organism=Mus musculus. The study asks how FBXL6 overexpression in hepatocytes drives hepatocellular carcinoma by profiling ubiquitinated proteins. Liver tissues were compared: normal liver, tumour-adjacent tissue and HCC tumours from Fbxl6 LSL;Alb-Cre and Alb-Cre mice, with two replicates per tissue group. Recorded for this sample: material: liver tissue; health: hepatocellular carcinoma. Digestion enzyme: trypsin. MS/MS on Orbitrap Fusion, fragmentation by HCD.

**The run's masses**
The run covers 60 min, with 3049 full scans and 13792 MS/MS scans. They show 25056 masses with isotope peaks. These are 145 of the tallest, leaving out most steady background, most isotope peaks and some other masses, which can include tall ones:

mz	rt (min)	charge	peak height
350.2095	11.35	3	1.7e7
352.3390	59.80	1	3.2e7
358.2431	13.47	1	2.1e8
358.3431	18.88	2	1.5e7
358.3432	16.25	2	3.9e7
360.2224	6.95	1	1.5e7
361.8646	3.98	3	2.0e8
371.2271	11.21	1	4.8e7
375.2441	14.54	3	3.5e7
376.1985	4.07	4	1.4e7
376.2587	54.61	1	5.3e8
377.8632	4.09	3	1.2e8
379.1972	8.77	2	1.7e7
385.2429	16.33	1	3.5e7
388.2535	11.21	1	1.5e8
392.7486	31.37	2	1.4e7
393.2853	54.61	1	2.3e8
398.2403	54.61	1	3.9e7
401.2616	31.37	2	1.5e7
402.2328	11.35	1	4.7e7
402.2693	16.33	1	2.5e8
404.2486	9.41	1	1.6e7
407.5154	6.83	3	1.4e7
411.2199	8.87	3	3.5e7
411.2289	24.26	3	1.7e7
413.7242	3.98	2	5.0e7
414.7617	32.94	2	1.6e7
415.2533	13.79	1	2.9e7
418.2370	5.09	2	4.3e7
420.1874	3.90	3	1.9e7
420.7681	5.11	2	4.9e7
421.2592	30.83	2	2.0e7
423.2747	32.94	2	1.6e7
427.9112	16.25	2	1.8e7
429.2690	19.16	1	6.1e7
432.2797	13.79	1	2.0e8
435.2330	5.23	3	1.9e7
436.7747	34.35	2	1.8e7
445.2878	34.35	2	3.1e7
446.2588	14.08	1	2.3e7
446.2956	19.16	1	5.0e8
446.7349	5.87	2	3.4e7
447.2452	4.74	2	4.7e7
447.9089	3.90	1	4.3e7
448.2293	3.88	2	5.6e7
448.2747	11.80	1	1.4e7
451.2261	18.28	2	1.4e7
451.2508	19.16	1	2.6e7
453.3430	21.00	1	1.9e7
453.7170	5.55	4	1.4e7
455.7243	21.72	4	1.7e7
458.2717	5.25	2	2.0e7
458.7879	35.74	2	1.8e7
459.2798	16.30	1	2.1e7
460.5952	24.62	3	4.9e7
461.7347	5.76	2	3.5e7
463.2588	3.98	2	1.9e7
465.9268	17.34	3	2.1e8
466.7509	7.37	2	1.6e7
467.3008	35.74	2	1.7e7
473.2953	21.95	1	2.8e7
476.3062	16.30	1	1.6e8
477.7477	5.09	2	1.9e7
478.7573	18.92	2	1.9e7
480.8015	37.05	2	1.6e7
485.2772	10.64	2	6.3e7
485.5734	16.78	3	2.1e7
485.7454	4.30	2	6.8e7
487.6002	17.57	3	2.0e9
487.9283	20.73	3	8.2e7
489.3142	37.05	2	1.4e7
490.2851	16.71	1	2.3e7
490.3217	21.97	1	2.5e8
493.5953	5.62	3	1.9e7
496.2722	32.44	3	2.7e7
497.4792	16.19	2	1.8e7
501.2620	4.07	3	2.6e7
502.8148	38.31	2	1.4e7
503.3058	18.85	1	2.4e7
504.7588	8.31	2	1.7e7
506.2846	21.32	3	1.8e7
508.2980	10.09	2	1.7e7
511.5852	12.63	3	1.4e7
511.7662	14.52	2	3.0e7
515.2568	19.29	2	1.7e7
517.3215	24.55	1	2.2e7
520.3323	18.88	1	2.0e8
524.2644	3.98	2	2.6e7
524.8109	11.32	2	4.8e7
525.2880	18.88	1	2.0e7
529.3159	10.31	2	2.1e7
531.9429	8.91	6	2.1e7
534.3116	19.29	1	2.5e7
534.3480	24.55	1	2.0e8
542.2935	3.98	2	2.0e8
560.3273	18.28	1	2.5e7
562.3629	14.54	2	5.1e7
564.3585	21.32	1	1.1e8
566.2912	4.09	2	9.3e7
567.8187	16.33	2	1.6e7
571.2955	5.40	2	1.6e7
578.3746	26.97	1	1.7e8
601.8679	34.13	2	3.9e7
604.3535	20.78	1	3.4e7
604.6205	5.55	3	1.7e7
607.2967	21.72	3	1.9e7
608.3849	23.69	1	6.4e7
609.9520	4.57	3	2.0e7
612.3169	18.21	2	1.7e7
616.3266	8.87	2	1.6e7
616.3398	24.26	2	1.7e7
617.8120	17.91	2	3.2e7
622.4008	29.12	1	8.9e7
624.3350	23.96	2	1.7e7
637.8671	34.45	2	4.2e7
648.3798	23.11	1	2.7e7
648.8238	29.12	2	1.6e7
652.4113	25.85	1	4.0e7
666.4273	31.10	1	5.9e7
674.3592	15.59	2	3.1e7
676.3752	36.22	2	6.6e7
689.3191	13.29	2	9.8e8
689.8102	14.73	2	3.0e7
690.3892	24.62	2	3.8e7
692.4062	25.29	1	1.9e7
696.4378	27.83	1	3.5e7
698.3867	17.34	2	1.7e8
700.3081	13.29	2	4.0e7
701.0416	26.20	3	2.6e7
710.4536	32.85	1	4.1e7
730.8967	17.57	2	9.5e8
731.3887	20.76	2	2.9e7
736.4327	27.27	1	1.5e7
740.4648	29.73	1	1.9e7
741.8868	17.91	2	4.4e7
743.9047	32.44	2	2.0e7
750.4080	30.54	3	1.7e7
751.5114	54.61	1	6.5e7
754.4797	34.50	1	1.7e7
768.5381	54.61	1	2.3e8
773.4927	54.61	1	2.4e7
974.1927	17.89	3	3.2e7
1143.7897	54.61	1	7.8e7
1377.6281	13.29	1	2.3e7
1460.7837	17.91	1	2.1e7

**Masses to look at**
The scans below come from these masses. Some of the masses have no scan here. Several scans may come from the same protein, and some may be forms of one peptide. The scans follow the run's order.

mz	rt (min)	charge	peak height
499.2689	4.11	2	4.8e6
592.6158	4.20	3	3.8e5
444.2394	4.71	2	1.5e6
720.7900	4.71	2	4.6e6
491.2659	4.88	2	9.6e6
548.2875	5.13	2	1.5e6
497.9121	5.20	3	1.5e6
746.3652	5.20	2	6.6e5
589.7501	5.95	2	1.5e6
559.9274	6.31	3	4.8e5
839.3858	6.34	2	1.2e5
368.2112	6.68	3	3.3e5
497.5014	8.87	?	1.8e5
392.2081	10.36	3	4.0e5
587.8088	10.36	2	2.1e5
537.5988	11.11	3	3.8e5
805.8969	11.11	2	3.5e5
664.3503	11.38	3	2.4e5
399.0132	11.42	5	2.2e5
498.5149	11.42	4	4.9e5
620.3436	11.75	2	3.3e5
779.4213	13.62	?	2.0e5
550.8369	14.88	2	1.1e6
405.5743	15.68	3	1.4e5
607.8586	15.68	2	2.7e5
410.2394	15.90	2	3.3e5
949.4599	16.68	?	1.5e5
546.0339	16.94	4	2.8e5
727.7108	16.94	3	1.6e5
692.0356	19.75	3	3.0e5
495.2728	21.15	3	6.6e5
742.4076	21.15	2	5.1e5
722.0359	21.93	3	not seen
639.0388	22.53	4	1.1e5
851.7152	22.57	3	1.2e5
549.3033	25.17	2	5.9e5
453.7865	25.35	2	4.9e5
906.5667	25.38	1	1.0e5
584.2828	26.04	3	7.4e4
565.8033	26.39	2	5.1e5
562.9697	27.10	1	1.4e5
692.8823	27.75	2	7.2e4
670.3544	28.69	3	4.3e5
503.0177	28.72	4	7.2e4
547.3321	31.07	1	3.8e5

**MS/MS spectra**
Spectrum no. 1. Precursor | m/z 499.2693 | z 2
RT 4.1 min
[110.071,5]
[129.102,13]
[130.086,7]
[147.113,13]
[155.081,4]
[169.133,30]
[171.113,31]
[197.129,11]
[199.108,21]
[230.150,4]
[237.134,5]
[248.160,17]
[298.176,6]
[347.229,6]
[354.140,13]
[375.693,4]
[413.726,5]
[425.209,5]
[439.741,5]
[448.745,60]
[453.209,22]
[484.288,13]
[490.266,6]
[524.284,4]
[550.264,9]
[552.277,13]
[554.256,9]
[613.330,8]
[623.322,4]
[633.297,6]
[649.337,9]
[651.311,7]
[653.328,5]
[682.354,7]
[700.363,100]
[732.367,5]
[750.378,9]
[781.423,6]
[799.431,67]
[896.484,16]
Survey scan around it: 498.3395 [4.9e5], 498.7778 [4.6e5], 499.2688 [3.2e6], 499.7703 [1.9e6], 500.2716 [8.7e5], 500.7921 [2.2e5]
Possible sequences: {"TPVSEHVTK": "99%"}
From: Albumin (Alb, P07724)
Marked peaks: 700.363 y6, 799.431 y7, 448.745 y8^2, 171.113 a2, 169.133 internal-PV-CO, 453.209 internal-VSEH, 199.108 b2, 248.160 y2, 896.484 y8, 129.102 y1-H2O, 147.113 y1, 354.140 internal-SEH, 484.288 y4, 197.129 internal-PV, 750.378 b7, 550.264 internal-PVSEH, 613.330 y5, 651.311 b6, 682.354 y6-H2O, 130.086 y1-NH3, 490.266 p-H2O^2, 298.176 b3, 347.229 y3, 781.423 y7-H2O, 633.297 b6-H2O, 439.741 y8-H2O^2, 110.071 imm H, 732.367 b7-H2O, 237.134 internal-HV, 375.693 b7^2, 230.150 y2-H2O

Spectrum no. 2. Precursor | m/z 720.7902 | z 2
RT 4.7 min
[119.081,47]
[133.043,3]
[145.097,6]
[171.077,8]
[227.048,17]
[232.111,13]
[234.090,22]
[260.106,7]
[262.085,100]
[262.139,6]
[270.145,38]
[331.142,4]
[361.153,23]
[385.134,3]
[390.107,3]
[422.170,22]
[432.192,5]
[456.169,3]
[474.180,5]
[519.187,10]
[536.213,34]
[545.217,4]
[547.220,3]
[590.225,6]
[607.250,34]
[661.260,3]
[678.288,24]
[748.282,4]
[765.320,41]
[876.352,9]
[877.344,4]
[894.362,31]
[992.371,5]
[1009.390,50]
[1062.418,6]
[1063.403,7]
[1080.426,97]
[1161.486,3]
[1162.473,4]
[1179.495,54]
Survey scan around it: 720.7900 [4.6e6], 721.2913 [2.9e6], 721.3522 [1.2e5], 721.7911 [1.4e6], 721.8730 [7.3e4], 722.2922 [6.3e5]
Possible sequences: {"TC[Carbamidomethyl]VADESAANC[Carbamidomethyl]DK": "99%"}
From: Albumin (Alb, P07724)
Marked peaks: 262.085 b2, 1080.426 y10, 1179.495 y11, 1009.390 y9, 765.320 y7, 607.250 y5, 536.213 y4, 894.362 y8, 678.288 y6, 361.153 b3, 234.090 a2, 422.170 y3, 232.111 internal-C[Carbamidomethyl]V-CO, 519.187 y4-NH3, 876.352 y8-H2O, 1063.403 y10-NH3, 260.106 internal-C[Carbamidomethyl]V, 262.139 y2, 590.225 y5-NH3, 1062.418 y10-H2O, 432.192 b4, 992.371 y9-NH3, 877.344 y8-NH3, 331.142 internal-C[Carbamidomethyl]VA, 1162.473 y11-NH3, 547.220 b5, 661.260 y6-NH3, 1161.486 y11-H2O, 133.043 imm C(cam), 390.107 internal-NC[Carbamidomethyl]D

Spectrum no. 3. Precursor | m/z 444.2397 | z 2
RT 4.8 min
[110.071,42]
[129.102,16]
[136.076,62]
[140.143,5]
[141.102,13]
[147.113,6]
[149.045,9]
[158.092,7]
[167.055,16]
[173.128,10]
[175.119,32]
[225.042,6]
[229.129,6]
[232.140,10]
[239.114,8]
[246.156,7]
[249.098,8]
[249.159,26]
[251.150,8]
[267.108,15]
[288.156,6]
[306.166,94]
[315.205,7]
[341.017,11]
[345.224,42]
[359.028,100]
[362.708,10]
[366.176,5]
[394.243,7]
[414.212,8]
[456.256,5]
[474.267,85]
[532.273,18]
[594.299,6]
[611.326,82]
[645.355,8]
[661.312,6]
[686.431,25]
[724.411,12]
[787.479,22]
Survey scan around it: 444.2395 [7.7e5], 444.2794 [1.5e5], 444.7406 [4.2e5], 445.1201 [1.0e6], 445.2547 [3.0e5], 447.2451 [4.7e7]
Possible sequences: {"YLHEVAR": "99%"}
From: Albumin (Alb, P07724) (or a close relative)
Marked peaks: 306.166 y5^2, 474.267 y4, 611.326 y5, 136.076 imm Y, 110.071 imm H, 345.224 y3, 175.119 y1, 249.159 a2, 267.108 internal-HE, 724.411 y6, 362.708 y6^2, 251.150 internal-LH, 249.098 internal-HE-H2O, 239.114 internal-HE-CO, 414.212 b3, 158.092 y1-NH3, 246.156 y2, 229.129 y2-NH3, 594.299 y5-NH3, 366.176 internal-HEV, 456.256 y4-H2O

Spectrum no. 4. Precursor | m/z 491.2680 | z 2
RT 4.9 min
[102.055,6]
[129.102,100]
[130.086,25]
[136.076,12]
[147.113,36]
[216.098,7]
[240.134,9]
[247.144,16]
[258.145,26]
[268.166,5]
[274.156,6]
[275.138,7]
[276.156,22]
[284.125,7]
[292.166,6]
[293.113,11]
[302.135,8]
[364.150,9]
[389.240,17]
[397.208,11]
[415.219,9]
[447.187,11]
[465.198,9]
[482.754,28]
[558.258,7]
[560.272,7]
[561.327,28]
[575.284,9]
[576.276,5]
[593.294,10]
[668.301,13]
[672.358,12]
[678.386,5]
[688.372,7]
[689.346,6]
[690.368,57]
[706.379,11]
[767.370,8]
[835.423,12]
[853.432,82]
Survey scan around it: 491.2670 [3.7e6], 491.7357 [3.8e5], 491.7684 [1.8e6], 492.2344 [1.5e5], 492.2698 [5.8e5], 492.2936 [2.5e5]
Possible sequences: {"KYEATLEK": "99%"}
From: Albumin (Alb, P07724)
Marked peaks: 129.102 y1-H2O, 853.432 y7, 690.368 y6, 147.113 y1, 561.327 y5, 482.754 p-NH3^2, 258.145 y2-H2O, 130.086 y1-NH3, 276.156 y2, 389.240 y3, 835.423 b7, 672.358 y6-H2O, 136.076 imm Y, 293.113 internal-YE, 706.379 b6, 593.294 b5, 465.198 internal-YEAT, 364.150 internal-YEA, 415.219 internal-EATL, 575.284 b5-H2O, 302.135 internal-EAT, 284.125 internal-EAT-H2O, 275.138 b2-NH3, 688.372 b6-H2O, 292.166 b2, 102.055 imm E, 274.156 b2-H2O, 689.346 b6-NH3, 678.386 a6

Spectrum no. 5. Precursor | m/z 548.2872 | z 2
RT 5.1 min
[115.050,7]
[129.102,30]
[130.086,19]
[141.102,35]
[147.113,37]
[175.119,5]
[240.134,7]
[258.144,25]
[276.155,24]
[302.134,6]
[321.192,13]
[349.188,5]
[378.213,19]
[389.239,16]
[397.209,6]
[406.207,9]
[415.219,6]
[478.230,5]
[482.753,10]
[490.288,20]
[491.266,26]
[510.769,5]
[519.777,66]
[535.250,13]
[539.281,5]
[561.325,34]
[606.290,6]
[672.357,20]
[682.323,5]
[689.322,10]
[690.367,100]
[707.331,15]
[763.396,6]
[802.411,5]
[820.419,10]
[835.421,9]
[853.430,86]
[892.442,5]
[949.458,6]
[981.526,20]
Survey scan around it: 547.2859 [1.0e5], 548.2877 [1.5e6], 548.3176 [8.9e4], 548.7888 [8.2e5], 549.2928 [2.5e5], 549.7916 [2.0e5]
Against scan 4, this peptide measures about 114.04 Da heavier. The peaks in common include scan 4's y1, y2, y3, y5, y6 and y7. Moved by the same mass: scan 4's b2 to 406.207, b5 to 707.331, b6 to 820.419, b7 to 949.458.
Possible sequences: {"K[GG]YEATLEK": "99%"}
From: Albumin (Alb, P07724)
Marked peaks: 690.367 y6, 853.430 y7, 147.113 y1, 561.325 y5, 129.102 y1-H2O, 258.144 y2-H2O, 276.155 y2, 490.288 y4, 672.357 y6-H2O, 378.213 a2, 130.086 y1-NH3, 389.239 y3, 707.331 b5, 535.250 b3, 689.322 b5-H2O, 820.419 b6, 406.207 b2, 835.421 y7-H2O, 606.290 b4, 302.134 internal-EAT, 415.219 internal-EATL, 949.458 b7, 802.411 b6-H2O, 539.281 p-H2O^2

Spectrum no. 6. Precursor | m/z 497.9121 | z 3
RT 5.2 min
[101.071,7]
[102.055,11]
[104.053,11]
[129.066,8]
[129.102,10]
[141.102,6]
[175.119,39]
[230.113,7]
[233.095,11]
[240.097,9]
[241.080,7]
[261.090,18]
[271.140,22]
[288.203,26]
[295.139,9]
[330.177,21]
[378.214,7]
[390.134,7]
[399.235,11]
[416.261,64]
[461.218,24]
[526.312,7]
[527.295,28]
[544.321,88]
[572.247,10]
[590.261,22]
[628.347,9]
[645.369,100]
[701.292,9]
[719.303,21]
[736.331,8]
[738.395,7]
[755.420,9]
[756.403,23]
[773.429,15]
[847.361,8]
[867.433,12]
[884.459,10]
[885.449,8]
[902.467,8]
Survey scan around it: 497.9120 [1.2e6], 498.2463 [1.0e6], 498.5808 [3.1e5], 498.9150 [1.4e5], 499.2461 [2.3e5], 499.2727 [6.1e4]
Possible sequences: {"SK[GG]MEEQTQQIR": "99%"}
From: Apolipoprotein E (Apoe, P08226)
Marked peaks: 645.369 y5, 544.321 y4, 416.261 y3, 175.119 y1, 527.295 y4-NH3, 288.203 y2, 461.218 b3, 756.403 y6-NH3, 590.261 b4, 330.177 b2, 719.303 b5, 261.090 internal-ME, 773.429 y6, 233.095 internal-ME-CO, 104.053 imm M, 399.235 y3-NH3, 102.055 imm E, 884.459 y7-H2O, 572.247 b4-H2O, 701.292 b5-H2O, 755.420 y6-H2O, 628.347 y5-NH3, 902.467 y7, 885.449 y7-NH3, 847.361 b6, 230.113 internal-QT, 101.071 imm Q, 378.214 y6-H2O^2, 390.134 internal-MEE, 526.312 y4-H2O

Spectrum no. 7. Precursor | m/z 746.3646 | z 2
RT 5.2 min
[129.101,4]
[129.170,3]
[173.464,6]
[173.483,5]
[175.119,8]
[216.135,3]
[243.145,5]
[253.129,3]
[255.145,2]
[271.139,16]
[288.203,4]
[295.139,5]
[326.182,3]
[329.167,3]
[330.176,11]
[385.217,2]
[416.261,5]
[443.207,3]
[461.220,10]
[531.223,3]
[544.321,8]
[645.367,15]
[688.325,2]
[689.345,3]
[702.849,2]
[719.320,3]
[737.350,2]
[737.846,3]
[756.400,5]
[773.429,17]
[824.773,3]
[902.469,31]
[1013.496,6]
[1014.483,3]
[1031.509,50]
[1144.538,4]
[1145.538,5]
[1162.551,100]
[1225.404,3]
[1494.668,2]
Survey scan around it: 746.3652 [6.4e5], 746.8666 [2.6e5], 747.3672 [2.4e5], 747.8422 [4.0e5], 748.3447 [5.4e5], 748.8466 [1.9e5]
Same neutral mass as scan 6, in a different charge state and at about the same time. Recurring here: scan 6's b3, y1, y2, y3, y4, y5, y6 and y7.
Possible sequences: {"SK[GG]MEEQTQQIR": "99%"}
From: Apolipoprotein E (Apoe, P08226)
Marked peaks: 1162.551 y9, 1031.509 y8, 902.469 y7, 773.429 y6, 645.367 y5, 330.176 b2, 461.220 b3, 175.119 y1, 544.321 y4, 1013.496 y8-H2O, 1145.538 y9-NH3, 756.400 y6-NH3, 416.261 y3, 288.203 y2, 1144.538 y9-H2O, 1014.483 y8-NH3, 737.846 p-NH3^2, 443.207 b3-H2O, 737.350 p-H2O^2, 702.849 y10^2

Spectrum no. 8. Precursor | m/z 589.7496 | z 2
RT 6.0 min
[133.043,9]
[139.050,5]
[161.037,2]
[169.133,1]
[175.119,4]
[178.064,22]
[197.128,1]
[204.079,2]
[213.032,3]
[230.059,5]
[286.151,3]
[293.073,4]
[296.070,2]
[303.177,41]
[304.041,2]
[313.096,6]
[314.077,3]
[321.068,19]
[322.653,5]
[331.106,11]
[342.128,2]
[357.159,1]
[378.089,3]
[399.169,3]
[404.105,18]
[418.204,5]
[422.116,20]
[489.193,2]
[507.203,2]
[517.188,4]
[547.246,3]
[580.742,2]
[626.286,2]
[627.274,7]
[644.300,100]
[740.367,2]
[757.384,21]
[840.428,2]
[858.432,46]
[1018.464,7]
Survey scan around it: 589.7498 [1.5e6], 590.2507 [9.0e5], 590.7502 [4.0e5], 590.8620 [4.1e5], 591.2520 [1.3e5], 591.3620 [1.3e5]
Possible sequences: {"C[Carbamidomethyl]C[Carbamidomethyl]TLPEDQR": "99%"}
From: Albumin (Alb, P07724)
Marked peaks: 644.300 y5, 858.432 y7, 303.177 y2, 757.384 y6, 422.116 b3, 321.068 b2, 404.105 b3-H2O, 133.043 a1, 627.274 y5-NH3, 1018.464 y8, 418.204 y3, 322.653 y5^2, 175.119 y1, 293.073 a2, 517.188 b4-H2O, 547.246 y4, 286.151 y2-NH3, 342.128 internal-PED, 626.286 y5-H2O, 840.428 y7-H2O, 580.742 p-H2O^2

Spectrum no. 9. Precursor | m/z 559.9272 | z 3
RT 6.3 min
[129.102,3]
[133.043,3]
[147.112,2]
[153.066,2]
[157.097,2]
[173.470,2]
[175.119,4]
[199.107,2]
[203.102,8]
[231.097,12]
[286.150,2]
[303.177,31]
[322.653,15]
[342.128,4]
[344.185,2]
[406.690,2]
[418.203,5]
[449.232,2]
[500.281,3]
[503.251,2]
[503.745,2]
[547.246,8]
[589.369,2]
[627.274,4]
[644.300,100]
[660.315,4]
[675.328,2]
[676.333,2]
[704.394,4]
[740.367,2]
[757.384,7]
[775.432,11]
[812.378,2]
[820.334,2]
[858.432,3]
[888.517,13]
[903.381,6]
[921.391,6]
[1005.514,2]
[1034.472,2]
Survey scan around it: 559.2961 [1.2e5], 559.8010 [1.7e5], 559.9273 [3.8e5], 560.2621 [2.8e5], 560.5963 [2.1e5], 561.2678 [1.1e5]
Relative to scan 8, the neutral mass is about 499.28 Da heavier. The peaks in common include scan 8's y1, y2, y3, y4, y5, y5^2, y6 and y7. Shifted by that mass: that scan's b2 to 820.334 (b6 here), b3 to 921.391 (b7 here).
Possible sequences: {"VGTK[GG]C[Carbamidomethyl]C[Carbamidomethyl]TLPEDQR": "99%"}
From: Albumin (Alb, P07724)
Marked peaks: 644.300 y5, 303.177 y2, 322.653 y5^2, 547.246 y4, 757.384 y6, 921.391 b7, 903.381 b7-H2O, 418.203 y3, 627.274 y5-NH3, 342.128 internal-PED, 660.315 b5, 175.119 y1, 129.102 a2, 133.043 imm C(cam), 858.432 y7, 500.281 b4, 157.097 b2, 820.334 b6, 1034.472 b8, 286.150 y2-NH3

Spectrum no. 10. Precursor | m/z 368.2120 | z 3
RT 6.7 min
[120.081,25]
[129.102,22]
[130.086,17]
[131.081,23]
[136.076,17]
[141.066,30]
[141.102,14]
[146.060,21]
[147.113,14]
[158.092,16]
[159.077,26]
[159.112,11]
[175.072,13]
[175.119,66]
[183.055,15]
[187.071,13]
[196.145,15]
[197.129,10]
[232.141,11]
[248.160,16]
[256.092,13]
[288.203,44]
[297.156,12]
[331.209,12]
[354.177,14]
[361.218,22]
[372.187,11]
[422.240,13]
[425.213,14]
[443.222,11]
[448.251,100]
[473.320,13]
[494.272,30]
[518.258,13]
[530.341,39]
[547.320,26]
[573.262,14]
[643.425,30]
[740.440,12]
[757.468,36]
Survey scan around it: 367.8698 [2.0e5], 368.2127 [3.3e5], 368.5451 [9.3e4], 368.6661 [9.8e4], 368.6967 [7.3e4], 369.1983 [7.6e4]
Possible sequences: {"EK[GG]ALVSSVR": "99%"}
From: Albumin (Alb, P07724)
Marked peaks: 448.251 y4, 175.119 y1, 547.320 y5, 361.218 y3, 158.092 y1-NH3, 354.177 b2-H2O, 425.213 b3-H2O, 443.222 b3, 372.187 b2

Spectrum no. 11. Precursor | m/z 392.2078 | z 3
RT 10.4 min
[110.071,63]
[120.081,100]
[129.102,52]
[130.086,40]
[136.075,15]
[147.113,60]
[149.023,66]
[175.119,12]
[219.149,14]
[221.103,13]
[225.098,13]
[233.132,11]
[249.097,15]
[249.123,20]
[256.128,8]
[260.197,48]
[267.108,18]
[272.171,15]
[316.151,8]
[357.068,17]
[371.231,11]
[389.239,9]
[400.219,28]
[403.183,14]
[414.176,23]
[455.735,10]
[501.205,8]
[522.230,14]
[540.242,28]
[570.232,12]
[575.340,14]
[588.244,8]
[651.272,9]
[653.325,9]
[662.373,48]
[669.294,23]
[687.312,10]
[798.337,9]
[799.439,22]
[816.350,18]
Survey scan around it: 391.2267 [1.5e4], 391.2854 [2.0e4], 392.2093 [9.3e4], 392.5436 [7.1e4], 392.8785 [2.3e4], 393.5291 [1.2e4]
Possible sequences: {"VFEHSSVELK": "99%"}
From: S-formylglutathione hydrolase (Esd, Q9R0P3)
Marked peaks: 120.081 imm F, 110.071 imm H, 147.113 y1, 129.102 y1-H2O, 662.373 y6, 260.197 y2, 130.086 y1-NH3, 400.219 y7^2, 669.294 b6-H2O, 414.176 internal-FEH, 267.108 internal-EH, 249.097 internal-EH-H2O, 403.183 internal-SSVE, 219.149 a2, 575.340 y5, 225.098 internal-HS, 371.231 y3-H2O, 455.735 y8-H2O^2, 687.312 b6, 389.239 y3, 316.151 internal-SVE

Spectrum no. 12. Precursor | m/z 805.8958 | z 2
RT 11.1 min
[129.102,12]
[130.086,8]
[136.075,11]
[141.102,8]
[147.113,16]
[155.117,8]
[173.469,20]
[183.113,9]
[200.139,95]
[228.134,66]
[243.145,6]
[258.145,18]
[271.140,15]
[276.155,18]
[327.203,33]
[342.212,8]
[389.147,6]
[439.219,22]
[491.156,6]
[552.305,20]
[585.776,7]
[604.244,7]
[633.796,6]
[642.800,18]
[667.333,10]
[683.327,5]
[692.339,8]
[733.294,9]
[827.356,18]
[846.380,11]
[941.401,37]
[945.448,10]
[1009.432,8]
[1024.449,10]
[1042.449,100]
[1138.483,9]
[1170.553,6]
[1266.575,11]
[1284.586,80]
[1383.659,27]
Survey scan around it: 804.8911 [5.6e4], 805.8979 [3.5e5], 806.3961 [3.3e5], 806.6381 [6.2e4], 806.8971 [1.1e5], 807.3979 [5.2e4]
Possible sequences: {"NLVK[GG]TNC[Carbamidomethyl]DLYEK": "99%"}
From: Albumin (Alb, P07724)
Marked peaks: 1042.449 y8, 200.139 a2, 1284.586 y9, 228.134 b2, 941.401 y7, 327.203 b3, 1383.659 y10, 439.219 y3, 552.305 y4, 827.356 y6, 276.155 y2, 642.800 y9^2, 258.145 y2-H2O, 147.113 y1, 129.102 y1-H2O, 136.075 imm Y, 1266.575 y9-H2O, 1024.449 y8-H2O, 667.333 y5, 692.339 y10^2, 130.086 y1-NH3, 342.212 internal-VK[GG], 491.156 internal-TNC[Carbamidomethyl]D, 389.147 internal-C[Carbamidomethyl]DL, 633.796 y9-H2O^2, 683.327 y10-H2O^2

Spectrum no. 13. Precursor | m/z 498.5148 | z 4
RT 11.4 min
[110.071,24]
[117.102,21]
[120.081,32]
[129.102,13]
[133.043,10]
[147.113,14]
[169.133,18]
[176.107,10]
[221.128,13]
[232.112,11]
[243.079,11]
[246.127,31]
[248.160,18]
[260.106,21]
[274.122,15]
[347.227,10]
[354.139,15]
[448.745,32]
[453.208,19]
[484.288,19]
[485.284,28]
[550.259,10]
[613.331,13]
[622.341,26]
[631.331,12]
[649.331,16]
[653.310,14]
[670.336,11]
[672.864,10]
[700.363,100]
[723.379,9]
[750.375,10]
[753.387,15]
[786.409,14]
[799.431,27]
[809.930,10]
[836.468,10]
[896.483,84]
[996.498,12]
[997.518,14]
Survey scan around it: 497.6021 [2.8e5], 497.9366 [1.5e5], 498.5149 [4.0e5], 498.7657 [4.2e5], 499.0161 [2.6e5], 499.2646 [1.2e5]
Against scan 1, this peptide measures about 993.51 Da heavier. The peaks in common include scan 1's y2, y3, y4, y5, y6, y7, y8 and y8^2.
Possible sequences: {"VC[Carbamidomethyl]LLHEK[GG]TPVSEHVTK": "99%"}
From: Albumin (Alb, P07724)
Marked peaks: 700.363 y6, 896.483 y8, 448.745 y8^2, 246.127 internal-C[Carbamidomethyl]L-CO, 799.431 y7, 110.071 imm H, 260.106 b2, 484.288 y4, 453.208 internal-VSEH, 248.160 y2, 649.331 internal-PVSEHV, 274.122 internal-C[Carbamidomethyl]L, 354.139 internal-SEH, 753.387 y12^2, 147.113 y1, 129.102 y1-H2O, 613.331 y5, 631.331 y15^3, 232.112 a2, 809.930 y13^2, 550.259 internal-PVSEH, 347.227 y3, 133.043 imm C(cam)

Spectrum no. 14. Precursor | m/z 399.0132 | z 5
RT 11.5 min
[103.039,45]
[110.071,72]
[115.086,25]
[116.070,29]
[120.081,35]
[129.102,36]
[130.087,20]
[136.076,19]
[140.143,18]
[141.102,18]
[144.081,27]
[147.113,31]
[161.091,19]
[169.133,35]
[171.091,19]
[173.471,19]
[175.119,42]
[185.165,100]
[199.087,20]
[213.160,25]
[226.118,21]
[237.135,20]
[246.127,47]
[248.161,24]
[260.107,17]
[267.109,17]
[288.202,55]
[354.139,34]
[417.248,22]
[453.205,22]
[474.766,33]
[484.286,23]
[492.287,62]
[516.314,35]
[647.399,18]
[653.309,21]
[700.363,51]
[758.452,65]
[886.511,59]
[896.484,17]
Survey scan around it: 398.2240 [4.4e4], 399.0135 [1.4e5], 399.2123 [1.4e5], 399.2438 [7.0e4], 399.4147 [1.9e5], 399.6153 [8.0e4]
Same neutral mass as scan 13, in a different charge state and at about the same time. Recurring here: that scan's b2, y1, y2, y4, y6 and y8.
Possible sequences: {"VC[Carbamidomethyl]LLHEK[GG]TPVSEHVTK": "90%"}
From: Albumin (Alb, P07724)
Marked peaks: 110.071 imm H, 700.363 y6, 129.102 y1-H2O, 354.139 internal-SEH, 147.113 y1, 116.070 y2-NH3^2, 248.161 y2, 484.286 y4, 130.087 y1-NH3, 896.484 y8, 260.107 b2

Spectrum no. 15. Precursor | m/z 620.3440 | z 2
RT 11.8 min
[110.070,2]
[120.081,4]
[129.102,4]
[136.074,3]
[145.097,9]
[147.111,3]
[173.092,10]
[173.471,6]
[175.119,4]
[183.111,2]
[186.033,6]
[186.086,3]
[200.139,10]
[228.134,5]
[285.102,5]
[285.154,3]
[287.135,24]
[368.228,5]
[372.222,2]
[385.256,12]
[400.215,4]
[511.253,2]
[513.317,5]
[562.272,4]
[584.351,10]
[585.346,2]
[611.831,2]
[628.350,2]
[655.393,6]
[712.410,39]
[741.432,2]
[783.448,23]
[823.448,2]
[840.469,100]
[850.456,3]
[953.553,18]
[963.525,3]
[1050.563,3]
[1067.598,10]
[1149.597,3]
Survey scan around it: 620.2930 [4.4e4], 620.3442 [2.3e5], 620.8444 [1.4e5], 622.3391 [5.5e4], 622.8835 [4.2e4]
Possible sequences: {"TANLGAGAAQPLR": "99%"}
From: Apolipoprotein E (Apoe, P08226)
Marked peaks: 840.469 y9, 712.410 y7, 287.135 b3, 783.448 y8, 953.553 y10, 385.256 y3, 173.092 b2, 584.351 y5, 200.139 internal-NL-CO, 1067.598 y11, 145.097 a2, 655.393 y6, 228.134 internal-NL, 513.317 y4, 368.228 y3-NH3, 175.119 y1, 400.215 b4, 285.154 internal-NLG, 1050.563 y11-NH3, 186.086 internal-AN, 611.831 p-NH3^2, 511.253 b6-NH3, 372.222 a4, 823.448 y9-NH3

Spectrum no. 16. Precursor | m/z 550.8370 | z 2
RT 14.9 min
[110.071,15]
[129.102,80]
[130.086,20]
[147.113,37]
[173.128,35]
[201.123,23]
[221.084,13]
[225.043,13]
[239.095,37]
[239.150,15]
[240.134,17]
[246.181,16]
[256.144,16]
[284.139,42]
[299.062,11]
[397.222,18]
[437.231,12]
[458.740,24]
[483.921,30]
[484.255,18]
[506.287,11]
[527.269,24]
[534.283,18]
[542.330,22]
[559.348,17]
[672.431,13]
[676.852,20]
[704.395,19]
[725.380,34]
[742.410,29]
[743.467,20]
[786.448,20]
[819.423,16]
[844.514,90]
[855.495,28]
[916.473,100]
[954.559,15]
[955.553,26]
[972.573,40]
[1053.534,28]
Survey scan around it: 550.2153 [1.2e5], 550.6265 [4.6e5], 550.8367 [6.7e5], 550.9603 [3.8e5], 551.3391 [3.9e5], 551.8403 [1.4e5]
Possible sequences: {"KQTALAELVK": "99%"}
From: Albumin (Alb, P07724)
Marked peaks: 844.514 y8, 129.102 y1-H2O, 972.573 y9, 147.113 y1, 725.380 b7-NH3, 742.410 b7, 855.495 b8, 955.553 y9-NH3, 542.330 b5, 130.086 y1-NH3, 743.467 y7, 240.134 b2-NH3, 559.348 y5, 246.181 y2, 954.559 b9, 239.150 b2-H2O, 672.431 y6

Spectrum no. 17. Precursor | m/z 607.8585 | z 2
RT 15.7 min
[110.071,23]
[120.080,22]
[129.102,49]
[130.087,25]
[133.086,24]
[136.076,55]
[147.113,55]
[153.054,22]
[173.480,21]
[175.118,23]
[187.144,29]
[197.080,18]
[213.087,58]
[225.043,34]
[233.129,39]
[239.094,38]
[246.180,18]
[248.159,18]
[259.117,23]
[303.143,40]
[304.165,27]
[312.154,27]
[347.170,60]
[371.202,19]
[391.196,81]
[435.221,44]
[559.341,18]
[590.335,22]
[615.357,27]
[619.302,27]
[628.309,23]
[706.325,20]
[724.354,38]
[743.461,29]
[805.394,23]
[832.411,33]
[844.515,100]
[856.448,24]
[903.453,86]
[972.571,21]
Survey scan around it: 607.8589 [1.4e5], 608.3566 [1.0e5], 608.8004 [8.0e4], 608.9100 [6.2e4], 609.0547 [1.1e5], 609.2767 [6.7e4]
Against scan 16, this peptide measures about 114.04 Da heavier. The peaks in common include scan 16's y1, y2, y5, y7, y8 and y9. Shifted by that mass: that scan's b7 to 856.448.
Possible sequences: {"K[GG]QTALAELVK": "99%"}
From: Albumin (Alb, P07724)
Marked peaks: 844.515 y8, 147.113 y1, 129.102 y1-H2O, 743.461 y7, 130.087 y1-NH3, 856.448 b7, 972.571 y9, 371.202 b2, 559.341 y5, 246.180 y2

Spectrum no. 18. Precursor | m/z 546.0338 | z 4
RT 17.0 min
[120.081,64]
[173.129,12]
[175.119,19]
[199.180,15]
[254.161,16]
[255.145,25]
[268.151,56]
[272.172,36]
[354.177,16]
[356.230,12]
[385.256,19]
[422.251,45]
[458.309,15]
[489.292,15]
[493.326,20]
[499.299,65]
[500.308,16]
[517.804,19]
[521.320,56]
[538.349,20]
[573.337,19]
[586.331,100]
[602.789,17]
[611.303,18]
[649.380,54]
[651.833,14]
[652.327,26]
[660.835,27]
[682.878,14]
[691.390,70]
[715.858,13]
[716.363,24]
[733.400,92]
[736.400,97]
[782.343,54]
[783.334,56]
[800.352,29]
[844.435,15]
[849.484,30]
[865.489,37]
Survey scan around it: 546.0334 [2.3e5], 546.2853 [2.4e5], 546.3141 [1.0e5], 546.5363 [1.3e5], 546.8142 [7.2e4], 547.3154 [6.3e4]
Possible sequences: {"QK[GG]ENADPRPAVQFSNLPR": "99%"}
From: Protein DDI1 homolog 2 (Ddi2, A2ADY9)
Marked peaks: 586.331 y5, 733.400 y6, 691.390 y12^2, 499.299 y4, 120.081 imm F, 783.334 b6-NH3, 521.320 internal-PRPAV, 649.380 internal-PRPAVQ, 782.343 b6-H2O, 422.251 internal-PRPA, 272.172 y2, 800.352 b6, 660.835 b11^2, 652.327 b11-NH3^2, 255.145 y2-NH3, 385.256 y3, 175.119 y1, 611.303 b10^2, 602.789 b10-NH3^2, 254.161 y2-H2O, 354.177 b2-NH3, 844.435 y7-NH3, 682.878 y12-NH3^2, 651.833 b11-H2O^2, 715.858 b12-H2O^2

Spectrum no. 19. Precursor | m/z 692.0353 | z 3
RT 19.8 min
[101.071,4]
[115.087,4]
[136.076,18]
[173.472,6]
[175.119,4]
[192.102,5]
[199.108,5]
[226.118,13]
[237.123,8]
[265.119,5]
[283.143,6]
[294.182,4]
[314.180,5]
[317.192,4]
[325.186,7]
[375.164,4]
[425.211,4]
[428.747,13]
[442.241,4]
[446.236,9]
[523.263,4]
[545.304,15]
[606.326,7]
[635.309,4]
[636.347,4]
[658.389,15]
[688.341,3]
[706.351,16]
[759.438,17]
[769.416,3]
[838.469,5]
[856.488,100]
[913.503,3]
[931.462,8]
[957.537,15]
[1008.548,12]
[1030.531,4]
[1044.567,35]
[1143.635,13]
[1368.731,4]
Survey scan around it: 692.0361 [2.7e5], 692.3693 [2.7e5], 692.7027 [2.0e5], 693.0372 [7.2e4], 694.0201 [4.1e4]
Possible sequences: {"YTQK[GG]APQVSTPTLVEAAR": "99%"}
From: Albumin (Alb, P07724)
Marked peaks: 856.488 y8, 1044.567 y10, 136.076 imm Y, 759.438 y7, 706.351 b5, 658.389 y6, 957.537 y9, 545.304 y5, 428.747 y8^2, 1143.635 y11, 226.118 internal-PQ, 446.236 y4, 237.123 a2, 931.462 b7, 325.186 internal-PQV, 265.119 b2, 314.180 internal-K[GG]A, 199.108 internal-TP, 838.469 y8-H2O, 636.347 y12^2, 317.192 y3, 442.241 internal-QK[GG]A, 175.119 y1, 101.071 imm Q, 375.164 b3-H2O, 635.309 b4, 1030.531 b8, 688.341 b5-H2O

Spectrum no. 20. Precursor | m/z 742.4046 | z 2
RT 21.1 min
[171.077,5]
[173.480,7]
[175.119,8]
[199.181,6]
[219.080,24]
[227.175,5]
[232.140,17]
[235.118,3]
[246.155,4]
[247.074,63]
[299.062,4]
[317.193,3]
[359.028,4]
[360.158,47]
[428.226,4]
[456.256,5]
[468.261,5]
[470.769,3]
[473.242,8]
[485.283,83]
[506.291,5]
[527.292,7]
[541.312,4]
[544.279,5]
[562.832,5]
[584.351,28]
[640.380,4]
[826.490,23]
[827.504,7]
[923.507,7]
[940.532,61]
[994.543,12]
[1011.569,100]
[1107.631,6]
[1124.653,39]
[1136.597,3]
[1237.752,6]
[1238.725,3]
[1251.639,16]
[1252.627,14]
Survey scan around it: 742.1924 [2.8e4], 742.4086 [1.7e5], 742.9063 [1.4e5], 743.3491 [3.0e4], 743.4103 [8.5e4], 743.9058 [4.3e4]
Possible sequences: {"DMLLANK[GG]VPAAAR": "99%"}
From: Large ribosomal subunit protein uL10 (Rplp0, P14869)
Marked peaks: 1011.569 y9, 485.283 y5, 247.074 b2, 940.532 y8, 360.158 b3, 1124.653 y10, 584.351 y6, 219.080 a2, 826.490 y7, 994.543 y9-NH3, 473.242 b4, 175.119 y1, 923.507 y8-NH3, 527.292 internal-ANK[GG]V, 199.181 internal-LL-CO, 1107.631 y10-NH3, 227.175 internal-LL, 468.261 y5-NH3, 544.279 b5, 456.256 internal-NK[GG]V, 562.832 y10^2, 506.291 y9^2, 246.155 y2, 428.226 internal-ANK[GG], 541.312 internal-LANK[GG], 470.769 y8^2, 317.193 y3

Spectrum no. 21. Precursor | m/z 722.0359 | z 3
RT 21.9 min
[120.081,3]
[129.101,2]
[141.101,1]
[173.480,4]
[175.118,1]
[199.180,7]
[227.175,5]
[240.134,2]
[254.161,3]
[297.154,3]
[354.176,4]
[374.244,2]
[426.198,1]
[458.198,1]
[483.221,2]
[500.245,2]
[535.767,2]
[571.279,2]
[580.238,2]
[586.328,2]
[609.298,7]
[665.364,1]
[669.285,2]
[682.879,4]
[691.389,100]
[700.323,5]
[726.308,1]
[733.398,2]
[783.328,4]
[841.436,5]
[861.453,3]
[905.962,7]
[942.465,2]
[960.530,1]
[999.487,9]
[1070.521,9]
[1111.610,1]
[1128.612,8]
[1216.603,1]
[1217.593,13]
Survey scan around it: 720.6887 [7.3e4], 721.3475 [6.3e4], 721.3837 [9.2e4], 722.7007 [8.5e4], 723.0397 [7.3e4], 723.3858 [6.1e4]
Compared with scan 18, the neutral mass is about 17.02 Da lighter. Shared peaks include scan 18's y1, y5, y6 and y12^2. Shifted by that mass: scan 18's b6 to 783.328.
Possible sequences: {"[Gln->pyro-Glu]-QK[GG]ENADPRPAVQFSNLPR": "99%"}
From: Protein DDI1 homolog 2 (Ddi2, A2ADY9)
Marked peaks: 691.389 y12^2, 1128.612 y10, 905.962 y16^2, 841.436 y15^2, 354.176 b2, 682.879 y12-NH3^2, 783.328 b6, 254.161 y2-H2O, 861.453 y7, 120.081 imm F, 733.398 y6, 483.221 b3, 586.328 y5, 580.238 b4-NH3, 960.530 y8, 175.118 y1

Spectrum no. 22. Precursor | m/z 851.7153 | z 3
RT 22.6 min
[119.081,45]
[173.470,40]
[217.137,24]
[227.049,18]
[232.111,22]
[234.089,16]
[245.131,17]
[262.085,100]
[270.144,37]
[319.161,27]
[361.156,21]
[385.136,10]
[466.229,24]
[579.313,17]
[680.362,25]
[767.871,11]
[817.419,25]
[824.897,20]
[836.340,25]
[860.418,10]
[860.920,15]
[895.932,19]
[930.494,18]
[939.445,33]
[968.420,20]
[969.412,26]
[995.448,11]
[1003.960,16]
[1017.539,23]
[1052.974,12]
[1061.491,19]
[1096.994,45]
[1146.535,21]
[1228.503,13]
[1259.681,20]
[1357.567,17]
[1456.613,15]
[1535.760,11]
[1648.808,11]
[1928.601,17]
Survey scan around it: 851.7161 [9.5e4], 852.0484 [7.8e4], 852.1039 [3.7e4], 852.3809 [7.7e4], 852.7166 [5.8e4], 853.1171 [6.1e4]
Possible sequences: {"TC[Carbamidomethyl]VADESAANC[Carbamidomethyl]DK[GG]SLHTLFGDK": "99%"}
From: Albumin (Alb, P07724)
Marked peaks: 262.085 b2, 1096.994 y19^2, 939.445 y16^2, 319.161 y3, 680.362 y6, 817.419 y7, 466.229 y4, 1017.539 y9, 1146.535 y20^2, 361.156 b3, 824.897 y13^2, 1259.681 y10, 895.932 y15^2, 1061.491 y18^2, 930.494 y8, 579.313 y5, 234.089 a2, 1003.960 y17^2, 860.920 y14^2 iso1, 1052.974 y18-NH3^2, 995.448 y17-NH3^2, 767.871 y12^2, 860.418 y14^2

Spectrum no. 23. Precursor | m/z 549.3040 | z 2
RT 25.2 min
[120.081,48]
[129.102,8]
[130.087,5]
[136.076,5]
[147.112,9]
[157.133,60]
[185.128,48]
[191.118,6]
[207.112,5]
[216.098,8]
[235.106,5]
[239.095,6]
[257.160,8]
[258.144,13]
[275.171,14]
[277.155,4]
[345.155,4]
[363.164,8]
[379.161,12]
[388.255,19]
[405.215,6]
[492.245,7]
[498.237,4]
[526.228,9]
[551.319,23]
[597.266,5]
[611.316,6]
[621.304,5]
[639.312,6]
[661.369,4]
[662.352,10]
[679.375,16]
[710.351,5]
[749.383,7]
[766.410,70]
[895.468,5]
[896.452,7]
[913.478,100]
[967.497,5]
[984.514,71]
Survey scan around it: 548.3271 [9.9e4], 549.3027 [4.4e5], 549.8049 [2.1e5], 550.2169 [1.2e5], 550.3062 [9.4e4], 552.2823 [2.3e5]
Possible sequences: {"IAFSQYLQK": "99%"}
From: Albumin (Alb, P07724)
Marked peaks: 913.478 y7, 984.514 y8, 766.410 y6, 157.133 a2, 185.128 b2, 120.081 imm F, 551.319 y4, 388.255 y3, 679.375 y5, 275.171 y2, 258.144 y2-NH3, 379.161 internal-SQY, 662.352 y5-NH3, 147.112 y1, 526.228 internal-FSQY, 363.164 internal-FSQ, 257.160 y2-H2O, 129.102 y1-H2O, 216.098 internal-SQ, 492.245 internal-SQYL, 896.452 y7-NH3, 749.383 y6-NH3, 405.215 internal-QYL, 207.112 internal-FS-CO, 895.468 y7-H2O, 235.106 internal-FS, 136.076 imm Y, 710.351 b6, 967.497 y8-NH3, 130.087 y1-NH3, 277.155 internal-YL, 345.155 internal-FSQ-H2O

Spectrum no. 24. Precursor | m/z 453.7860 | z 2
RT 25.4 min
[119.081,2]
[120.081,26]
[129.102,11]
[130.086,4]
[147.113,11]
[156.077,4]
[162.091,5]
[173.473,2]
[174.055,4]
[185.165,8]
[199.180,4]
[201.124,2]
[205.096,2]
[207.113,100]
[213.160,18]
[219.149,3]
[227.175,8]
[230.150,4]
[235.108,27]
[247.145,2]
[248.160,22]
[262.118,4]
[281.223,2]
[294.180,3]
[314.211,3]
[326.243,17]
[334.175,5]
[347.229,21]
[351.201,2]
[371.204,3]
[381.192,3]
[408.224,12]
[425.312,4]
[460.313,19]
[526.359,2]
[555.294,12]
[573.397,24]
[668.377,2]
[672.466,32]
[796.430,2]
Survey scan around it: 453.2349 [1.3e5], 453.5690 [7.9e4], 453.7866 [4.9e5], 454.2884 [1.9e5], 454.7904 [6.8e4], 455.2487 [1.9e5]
Possible sequences: {"SFVIIVTK": "99%"}
From: Phosphopantothenate--cysteine ligase (Ppcs, Q8VDG5)
Marked peaks: 207.113 a2, 672.466 y6, 235.108 b2, 120.081 imm F, 573.397 y5, 248.160 y2, 347.229 y3, 460.313 y4, 213.160 internal-VI, 326.243 internal-VII, 147.113 y1, 129.102 y1-H2O, 185.165 internal-VI-CO, 227.175 internal-II, 334.175 b3, 130.086 y1-NH3, 199.180 internal-II-CO, 230.150 y2-H2O, 425.312 internal-VIIV, 219.149 internal-FV-CO, 201.124 internal-VT, 247.145 internal-FV

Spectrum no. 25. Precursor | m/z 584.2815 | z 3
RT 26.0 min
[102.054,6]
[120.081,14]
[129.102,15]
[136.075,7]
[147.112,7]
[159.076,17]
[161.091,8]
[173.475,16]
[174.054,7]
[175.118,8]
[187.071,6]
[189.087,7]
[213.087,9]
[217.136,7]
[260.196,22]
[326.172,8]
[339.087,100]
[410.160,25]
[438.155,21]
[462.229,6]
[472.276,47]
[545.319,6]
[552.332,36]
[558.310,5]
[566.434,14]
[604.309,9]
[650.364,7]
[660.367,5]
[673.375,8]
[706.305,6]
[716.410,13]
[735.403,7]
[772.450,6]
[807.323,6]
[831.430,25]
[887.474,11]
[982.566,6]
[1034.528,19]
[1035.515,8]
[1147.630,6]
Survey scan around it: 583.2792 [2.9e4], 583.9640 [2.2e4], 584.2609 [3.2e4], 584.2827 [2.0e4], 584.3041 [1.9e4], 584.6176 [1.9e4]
Possible sequences: {"TSEK[GG]C[Carbamidomethyl]SLDMIPDLK": "99%"}
From: Myoferlin (Myof, Q69ZN7)
Marked peaks: 472.276 y4, 831.430 y7, 260.196 y2, 129.102 y1-H2O, 716.410 y6, 326.172 internal-IPD, 161.091 a2, 147.112 y1, 189.087 b2, 102.054 imm E, 807.323 b6

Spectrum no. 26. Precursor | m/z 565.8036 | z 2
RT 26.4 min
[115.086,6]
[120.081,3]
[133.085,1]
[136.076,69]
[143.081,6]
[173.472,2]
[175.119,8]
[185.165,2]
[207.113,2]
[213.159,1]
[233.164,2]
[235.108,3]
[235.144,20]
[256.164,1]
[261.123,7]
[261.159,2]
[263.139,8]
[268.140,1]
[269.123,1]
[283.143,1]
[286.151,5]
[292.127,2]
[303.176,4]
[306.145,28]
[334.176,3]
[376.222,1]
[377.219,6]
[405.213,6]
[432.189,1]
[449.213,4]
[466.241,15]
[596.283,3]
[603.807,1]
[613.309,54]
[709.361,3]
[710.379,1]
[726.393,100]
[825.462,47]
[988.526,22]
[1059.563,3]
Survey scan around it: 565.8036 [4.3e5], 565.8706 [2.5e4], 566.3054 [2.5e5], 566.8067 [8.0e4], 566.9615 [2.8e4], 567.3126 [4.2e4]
Possible sequences: {"AAYVLFYQR": "99%"}
From: Ubiquitin carboxyl-terminal hydrolase 4 (Usp4, P35123) (or a close relative)
Marked peaks: 726.393 y5, 136.076 imm Y, 613.309 y4, 825.462 y6, 306.145 b3, 988.526 y7, 235.144 internal-YV-CO, 466.241 y3, 175.119 y1, 263.139 internal-YV, 115.086 a2, 143.081 b2, 377.219 a4, 405.213 b4, 286.151 y2-NH3, 449.213 y3-NH3, 303.176 y2, 235.108 internal-AY, 596.283 y4-NH3, 709.361 y5-NH3, 120.081 imm F, 1059.563 y8, 334.176 internal-AYV, 207.113 internal-AY-CO, 292.127 internal-YQ, 185.165 internal-VL-CO, 261.159 internal-LF, 233.164 internal-LF-CO, 213.159 internal-VL, 376.222 internal-YVL

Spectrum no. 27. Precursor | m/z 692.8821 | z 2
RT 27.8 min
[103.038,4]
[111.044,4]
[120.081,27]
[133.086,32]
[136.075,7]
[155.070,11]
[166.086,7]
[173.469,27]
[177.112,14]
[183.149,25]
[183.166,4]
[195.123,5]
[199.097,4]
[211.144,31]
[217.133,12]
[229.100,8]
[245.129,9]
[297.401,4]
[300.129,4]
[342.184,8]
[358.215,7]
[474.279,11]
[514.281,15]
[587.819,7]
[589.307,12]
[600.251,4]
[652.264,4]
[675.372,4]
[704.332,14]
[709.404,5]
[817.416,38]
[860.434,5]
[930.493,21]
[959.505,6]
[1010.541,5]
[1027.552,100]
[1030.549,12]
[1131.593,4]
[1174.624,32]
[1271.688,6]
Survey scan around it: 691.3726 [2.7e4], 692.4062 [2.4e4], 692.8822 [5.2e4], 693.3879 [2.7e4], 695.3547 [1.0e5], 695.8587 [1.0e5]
Possible sequences: {"LPFPIIDDK[GG]GR": "99%"}
From: Peroxiredoxin-6 (Prdx6, O08709)
Marked peaks: 1027.552 y8, 817.416 y6, 1174.624 y9, 211.144 b2, 120.081 imm F, 183.149 a2, 930.493 y7, 514.281 y8^2, 704.332 y5, 217.133 internal-PF-CO, 589.307 y4, 474.279 y3, 245.129 internal-PF, 342.184 internal-PFP, 587.819 y9^2, 358.215 b3, 1271.688 y10, 1010.541 y8-NH3

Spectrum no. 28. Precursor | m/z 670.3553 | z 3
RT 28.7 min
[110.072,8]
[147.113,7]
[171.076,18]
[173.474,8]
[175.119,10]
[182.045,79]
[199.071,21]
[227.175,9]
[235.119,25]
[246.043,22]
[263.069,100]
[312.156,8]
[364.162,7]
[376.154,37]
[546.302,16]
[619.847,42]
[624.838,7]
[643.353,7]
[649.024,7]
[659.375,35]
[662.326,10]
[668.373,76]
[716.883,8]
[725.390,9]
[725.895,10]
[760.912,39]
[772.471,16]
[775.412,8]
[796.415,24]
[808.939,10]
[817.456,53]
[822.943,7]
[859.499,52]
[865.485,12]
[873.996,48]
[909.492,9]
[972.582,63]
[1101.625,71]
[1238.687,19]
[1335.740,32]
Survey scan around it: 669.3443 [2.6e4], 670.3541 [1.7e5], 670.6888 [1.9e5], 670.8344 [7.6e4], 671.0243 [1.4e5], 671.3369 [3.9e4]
Possible sequences: {"DM[Oxidation]LLANPHELSLLK[GG]ER": "99%"}
From: Protein DDI1 homolog 2 (Ddi2, A2ADY9)
Marked peaks: 263.069 b2, 668.373 y10^2, 1101.625 y8, 972.582 y7, 817.456 y13^2, 859.499 y6, 873.996 y14^2, 619.847 y9^2, 760.912 y12^2, 376.154 b3, 1335.740 y10, 235.119 internal-PH, 199.071 b2-CH4SO, 1238.687 y9, 546.302 y3, 772.471 y5, 865.485 y14-NH3^2, 725.895 y11^2 iso1, 808.939 y13-NH3^2, 175.119 y1, 725.390 y11^2, 227.175 internal-LL, 716.883 y11-NH3^2, 312.156 b3-CH4SO, 110.072 imm H, 364.162 internal-PHE, 649.024 p-CH4SO^3

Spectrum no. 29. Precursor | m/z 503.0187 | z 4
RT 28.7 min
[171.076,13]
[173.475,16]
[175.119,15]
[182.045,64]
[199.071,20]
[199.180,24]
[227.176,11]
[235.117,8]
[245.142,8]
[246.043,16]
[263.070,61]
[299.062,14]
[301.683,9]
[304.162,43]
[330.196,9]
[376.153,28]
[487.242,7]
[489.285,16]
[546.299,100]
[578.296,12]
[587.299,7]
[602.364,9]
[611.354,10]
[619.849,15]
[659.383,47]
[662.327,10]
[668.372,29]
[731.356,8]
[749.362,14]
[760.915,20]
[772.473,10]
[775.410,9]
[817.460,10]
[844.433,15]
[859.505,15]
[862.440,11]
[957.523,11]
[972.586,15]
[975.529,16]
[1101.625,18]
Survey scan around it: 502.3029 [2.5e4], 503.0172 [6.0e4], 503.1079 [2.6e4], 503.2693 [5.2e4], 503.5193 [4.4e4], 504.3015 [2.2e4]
Same neutral mass as scan 28, at another charge and at about the same time. Shared peaks include scan 28's y5, y6, y7, y8, y9^2, y10^2, y12^2 and y13^2.
Possible sequences: {"DM[Oxidation]LLANPHELSLLK[GG]ER": "99%"}
From: Protein DDI1 homolog 2 (Ddi2, A2ADY9)
Marked peaks: 546.299 y3, 263.070 b2, 659.383 y4, 304.162 y2, 668.372 y10^2, 376.153 b3, 199.180 internal-LL-CO, 760.915 y12^2, 199.071 b2-CH4SO, 1101.625 y8, 175.119 y1, 619.849 y9^2, 859.505 y6, 972.586 y7, 844.433 b8-CH4SO, 227.176 internal-LL, 772.473 y5, 817.460 y13^2, 330.196 y4^2

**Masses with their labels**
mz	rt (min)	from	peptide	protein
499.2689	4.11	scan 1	TPVSEHVTK	Alb
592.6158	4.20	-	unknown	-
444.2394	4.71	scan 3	YLHEVAR	Alb (or a close relative)
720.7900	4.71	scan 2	TC[Carbamidomethyl]VADESAANC[Carbamidomethyl]DK	Alb
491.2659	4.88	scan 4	KYEATLEK	Alb
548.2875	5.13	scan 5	K[GG]YEATLEK	Alb
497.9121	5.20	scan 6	SK[GG]MEEQTQQIR	Apoe
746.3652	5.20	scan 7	SK[GG]MEEQTQQIR	Apoe
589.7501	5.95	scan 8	C[Carbamidomethyl]C[Carbamidomethyl]TLPEDQR	Alb
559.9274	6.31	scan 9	VGTK[GG]C[Carbamidomethyl]C[Carbamidomethyl]TLPEDQR	Alb
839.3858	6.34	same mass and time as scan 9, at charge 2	VGTK[GG]C[Carbamidomethyl]C[Carbamidomethyl]TLPEDQR	Alb
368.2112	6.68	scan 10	EK[GG]ALVSSVR	Alb
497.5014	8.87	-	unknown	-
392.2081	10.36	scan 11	VFEHSSVELK	Esd
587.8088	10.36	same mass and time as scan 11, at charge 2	VFEHSSVELK	Esd
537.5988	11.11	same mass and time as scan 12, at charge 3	NLVK[GG]TNC[Carbamidomethyl]DLYEK	Alb
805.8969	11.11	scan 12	NLVK[GG]TNC[Carbamidomethyl]DLYEK	Alb
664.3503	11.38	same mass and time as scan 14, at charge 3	VC[Carbamidomethyl]LLHEK[GG]TPVSEHVTK	Alb
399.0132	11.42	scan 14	VC[Carbamidomethyl]LLHEK[GG]TPVSEHVTK	Alb
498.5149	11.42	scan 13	VC[Carbamidomethyl]LLHEK[GG]TPVSEHVTK	Alb
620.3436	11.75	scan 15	TANLGAGAAQPLR	Apoe
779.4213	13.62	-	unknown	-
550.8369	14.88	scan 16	KQTALAELVK	Alb
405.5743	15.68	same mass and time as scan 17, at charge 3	K[GG]QTALAELVK	Alb
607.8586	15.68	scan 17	K[GG]QTALAELVK	Alb
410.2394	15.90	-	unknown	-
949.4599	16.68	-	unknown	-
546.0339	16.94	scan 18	QK[GG]ENADPRPAVQFSNLPR	Ddi2
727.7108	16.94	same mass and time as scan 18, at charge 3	QK[GG]ENADPRPAVQFSNLPR	Ddi2
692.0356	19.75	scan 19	YTQK[GG]APQVSTPTLVEAAR	Alb
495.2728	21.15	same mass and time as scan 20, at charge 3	DMLLANK[GG]VPAAAR	Rplp0
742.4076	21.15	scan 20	DMLLANK[GG]VPAAAR	Rplp0
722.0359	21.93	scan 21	[Gln->pyro-Glu]-QK[GG]ENADPRPAVQFSNLPR	Ddi2
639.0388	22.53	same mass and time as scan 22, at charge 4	TC[Carbamidomethyl]VADESAANC[Carbamidomethyl]DK[GG]SLHTLFGDK	Alb
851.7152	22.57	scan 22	TC[Carbamidomethyl]VADESAANC[Carbamidomethyl]DK[GG]SLHTLFGDK	Alb
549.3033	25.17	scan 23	IAFSQYLQK	Alb
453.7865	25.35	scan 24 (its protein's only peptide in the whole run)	SFVIIVTK	Ppcs (rests on one peptide)
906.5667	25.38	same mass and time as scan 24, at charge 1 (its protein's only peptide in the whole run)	SFVIIVTK	Ppcs (rests on one peptide)
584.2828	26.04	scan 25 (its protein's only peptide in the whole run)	TSEK[GG]C[Carbamidomethyl]SLDMIPDLK	Myof (rests on one peptide)
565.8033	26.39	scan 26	AAYVLFYQR	Usp4 (or a close relative)
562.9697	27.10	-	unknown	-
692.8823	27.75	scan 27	LPFPIIDDK[GG]GR	Prdx6
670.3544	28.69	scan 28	DM[Oxidation]LLANPHELSLLK[GG]ER	Ddi2
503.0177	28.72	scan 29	DM[Oxidation]LLANPHELSLLK[GG]ER	Ddi2
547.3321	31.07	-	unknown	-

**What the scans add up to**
- Scans 1, 2, 3, 4, 5, 8, 9, 10, 12, 13, 14, 16, 17, 19, 22 and 23: 13 peptides of Albumin (Alb, P07724). These scans cover residues 49-57, 76-97, 162-168, 211-219, 376-383, 410-421, 435-452, 457-469, 484-499 and 549-558 of its 608 residues. 1 of the peptides could also come from a close relative.
- Scans 6, 7 and 15: 2 peptides of Apolipoprotein E (Apoe, P08226). These scans cover residues 202-214 and 251-261 of its 311 residues.
- Scans 18, 21, 28 and 29: 2 peptides of Protein DDI1 homolog 2 (Ddi2, A2ADY9). These scans cover residues 76-93 and 140-155 of its 399 residues.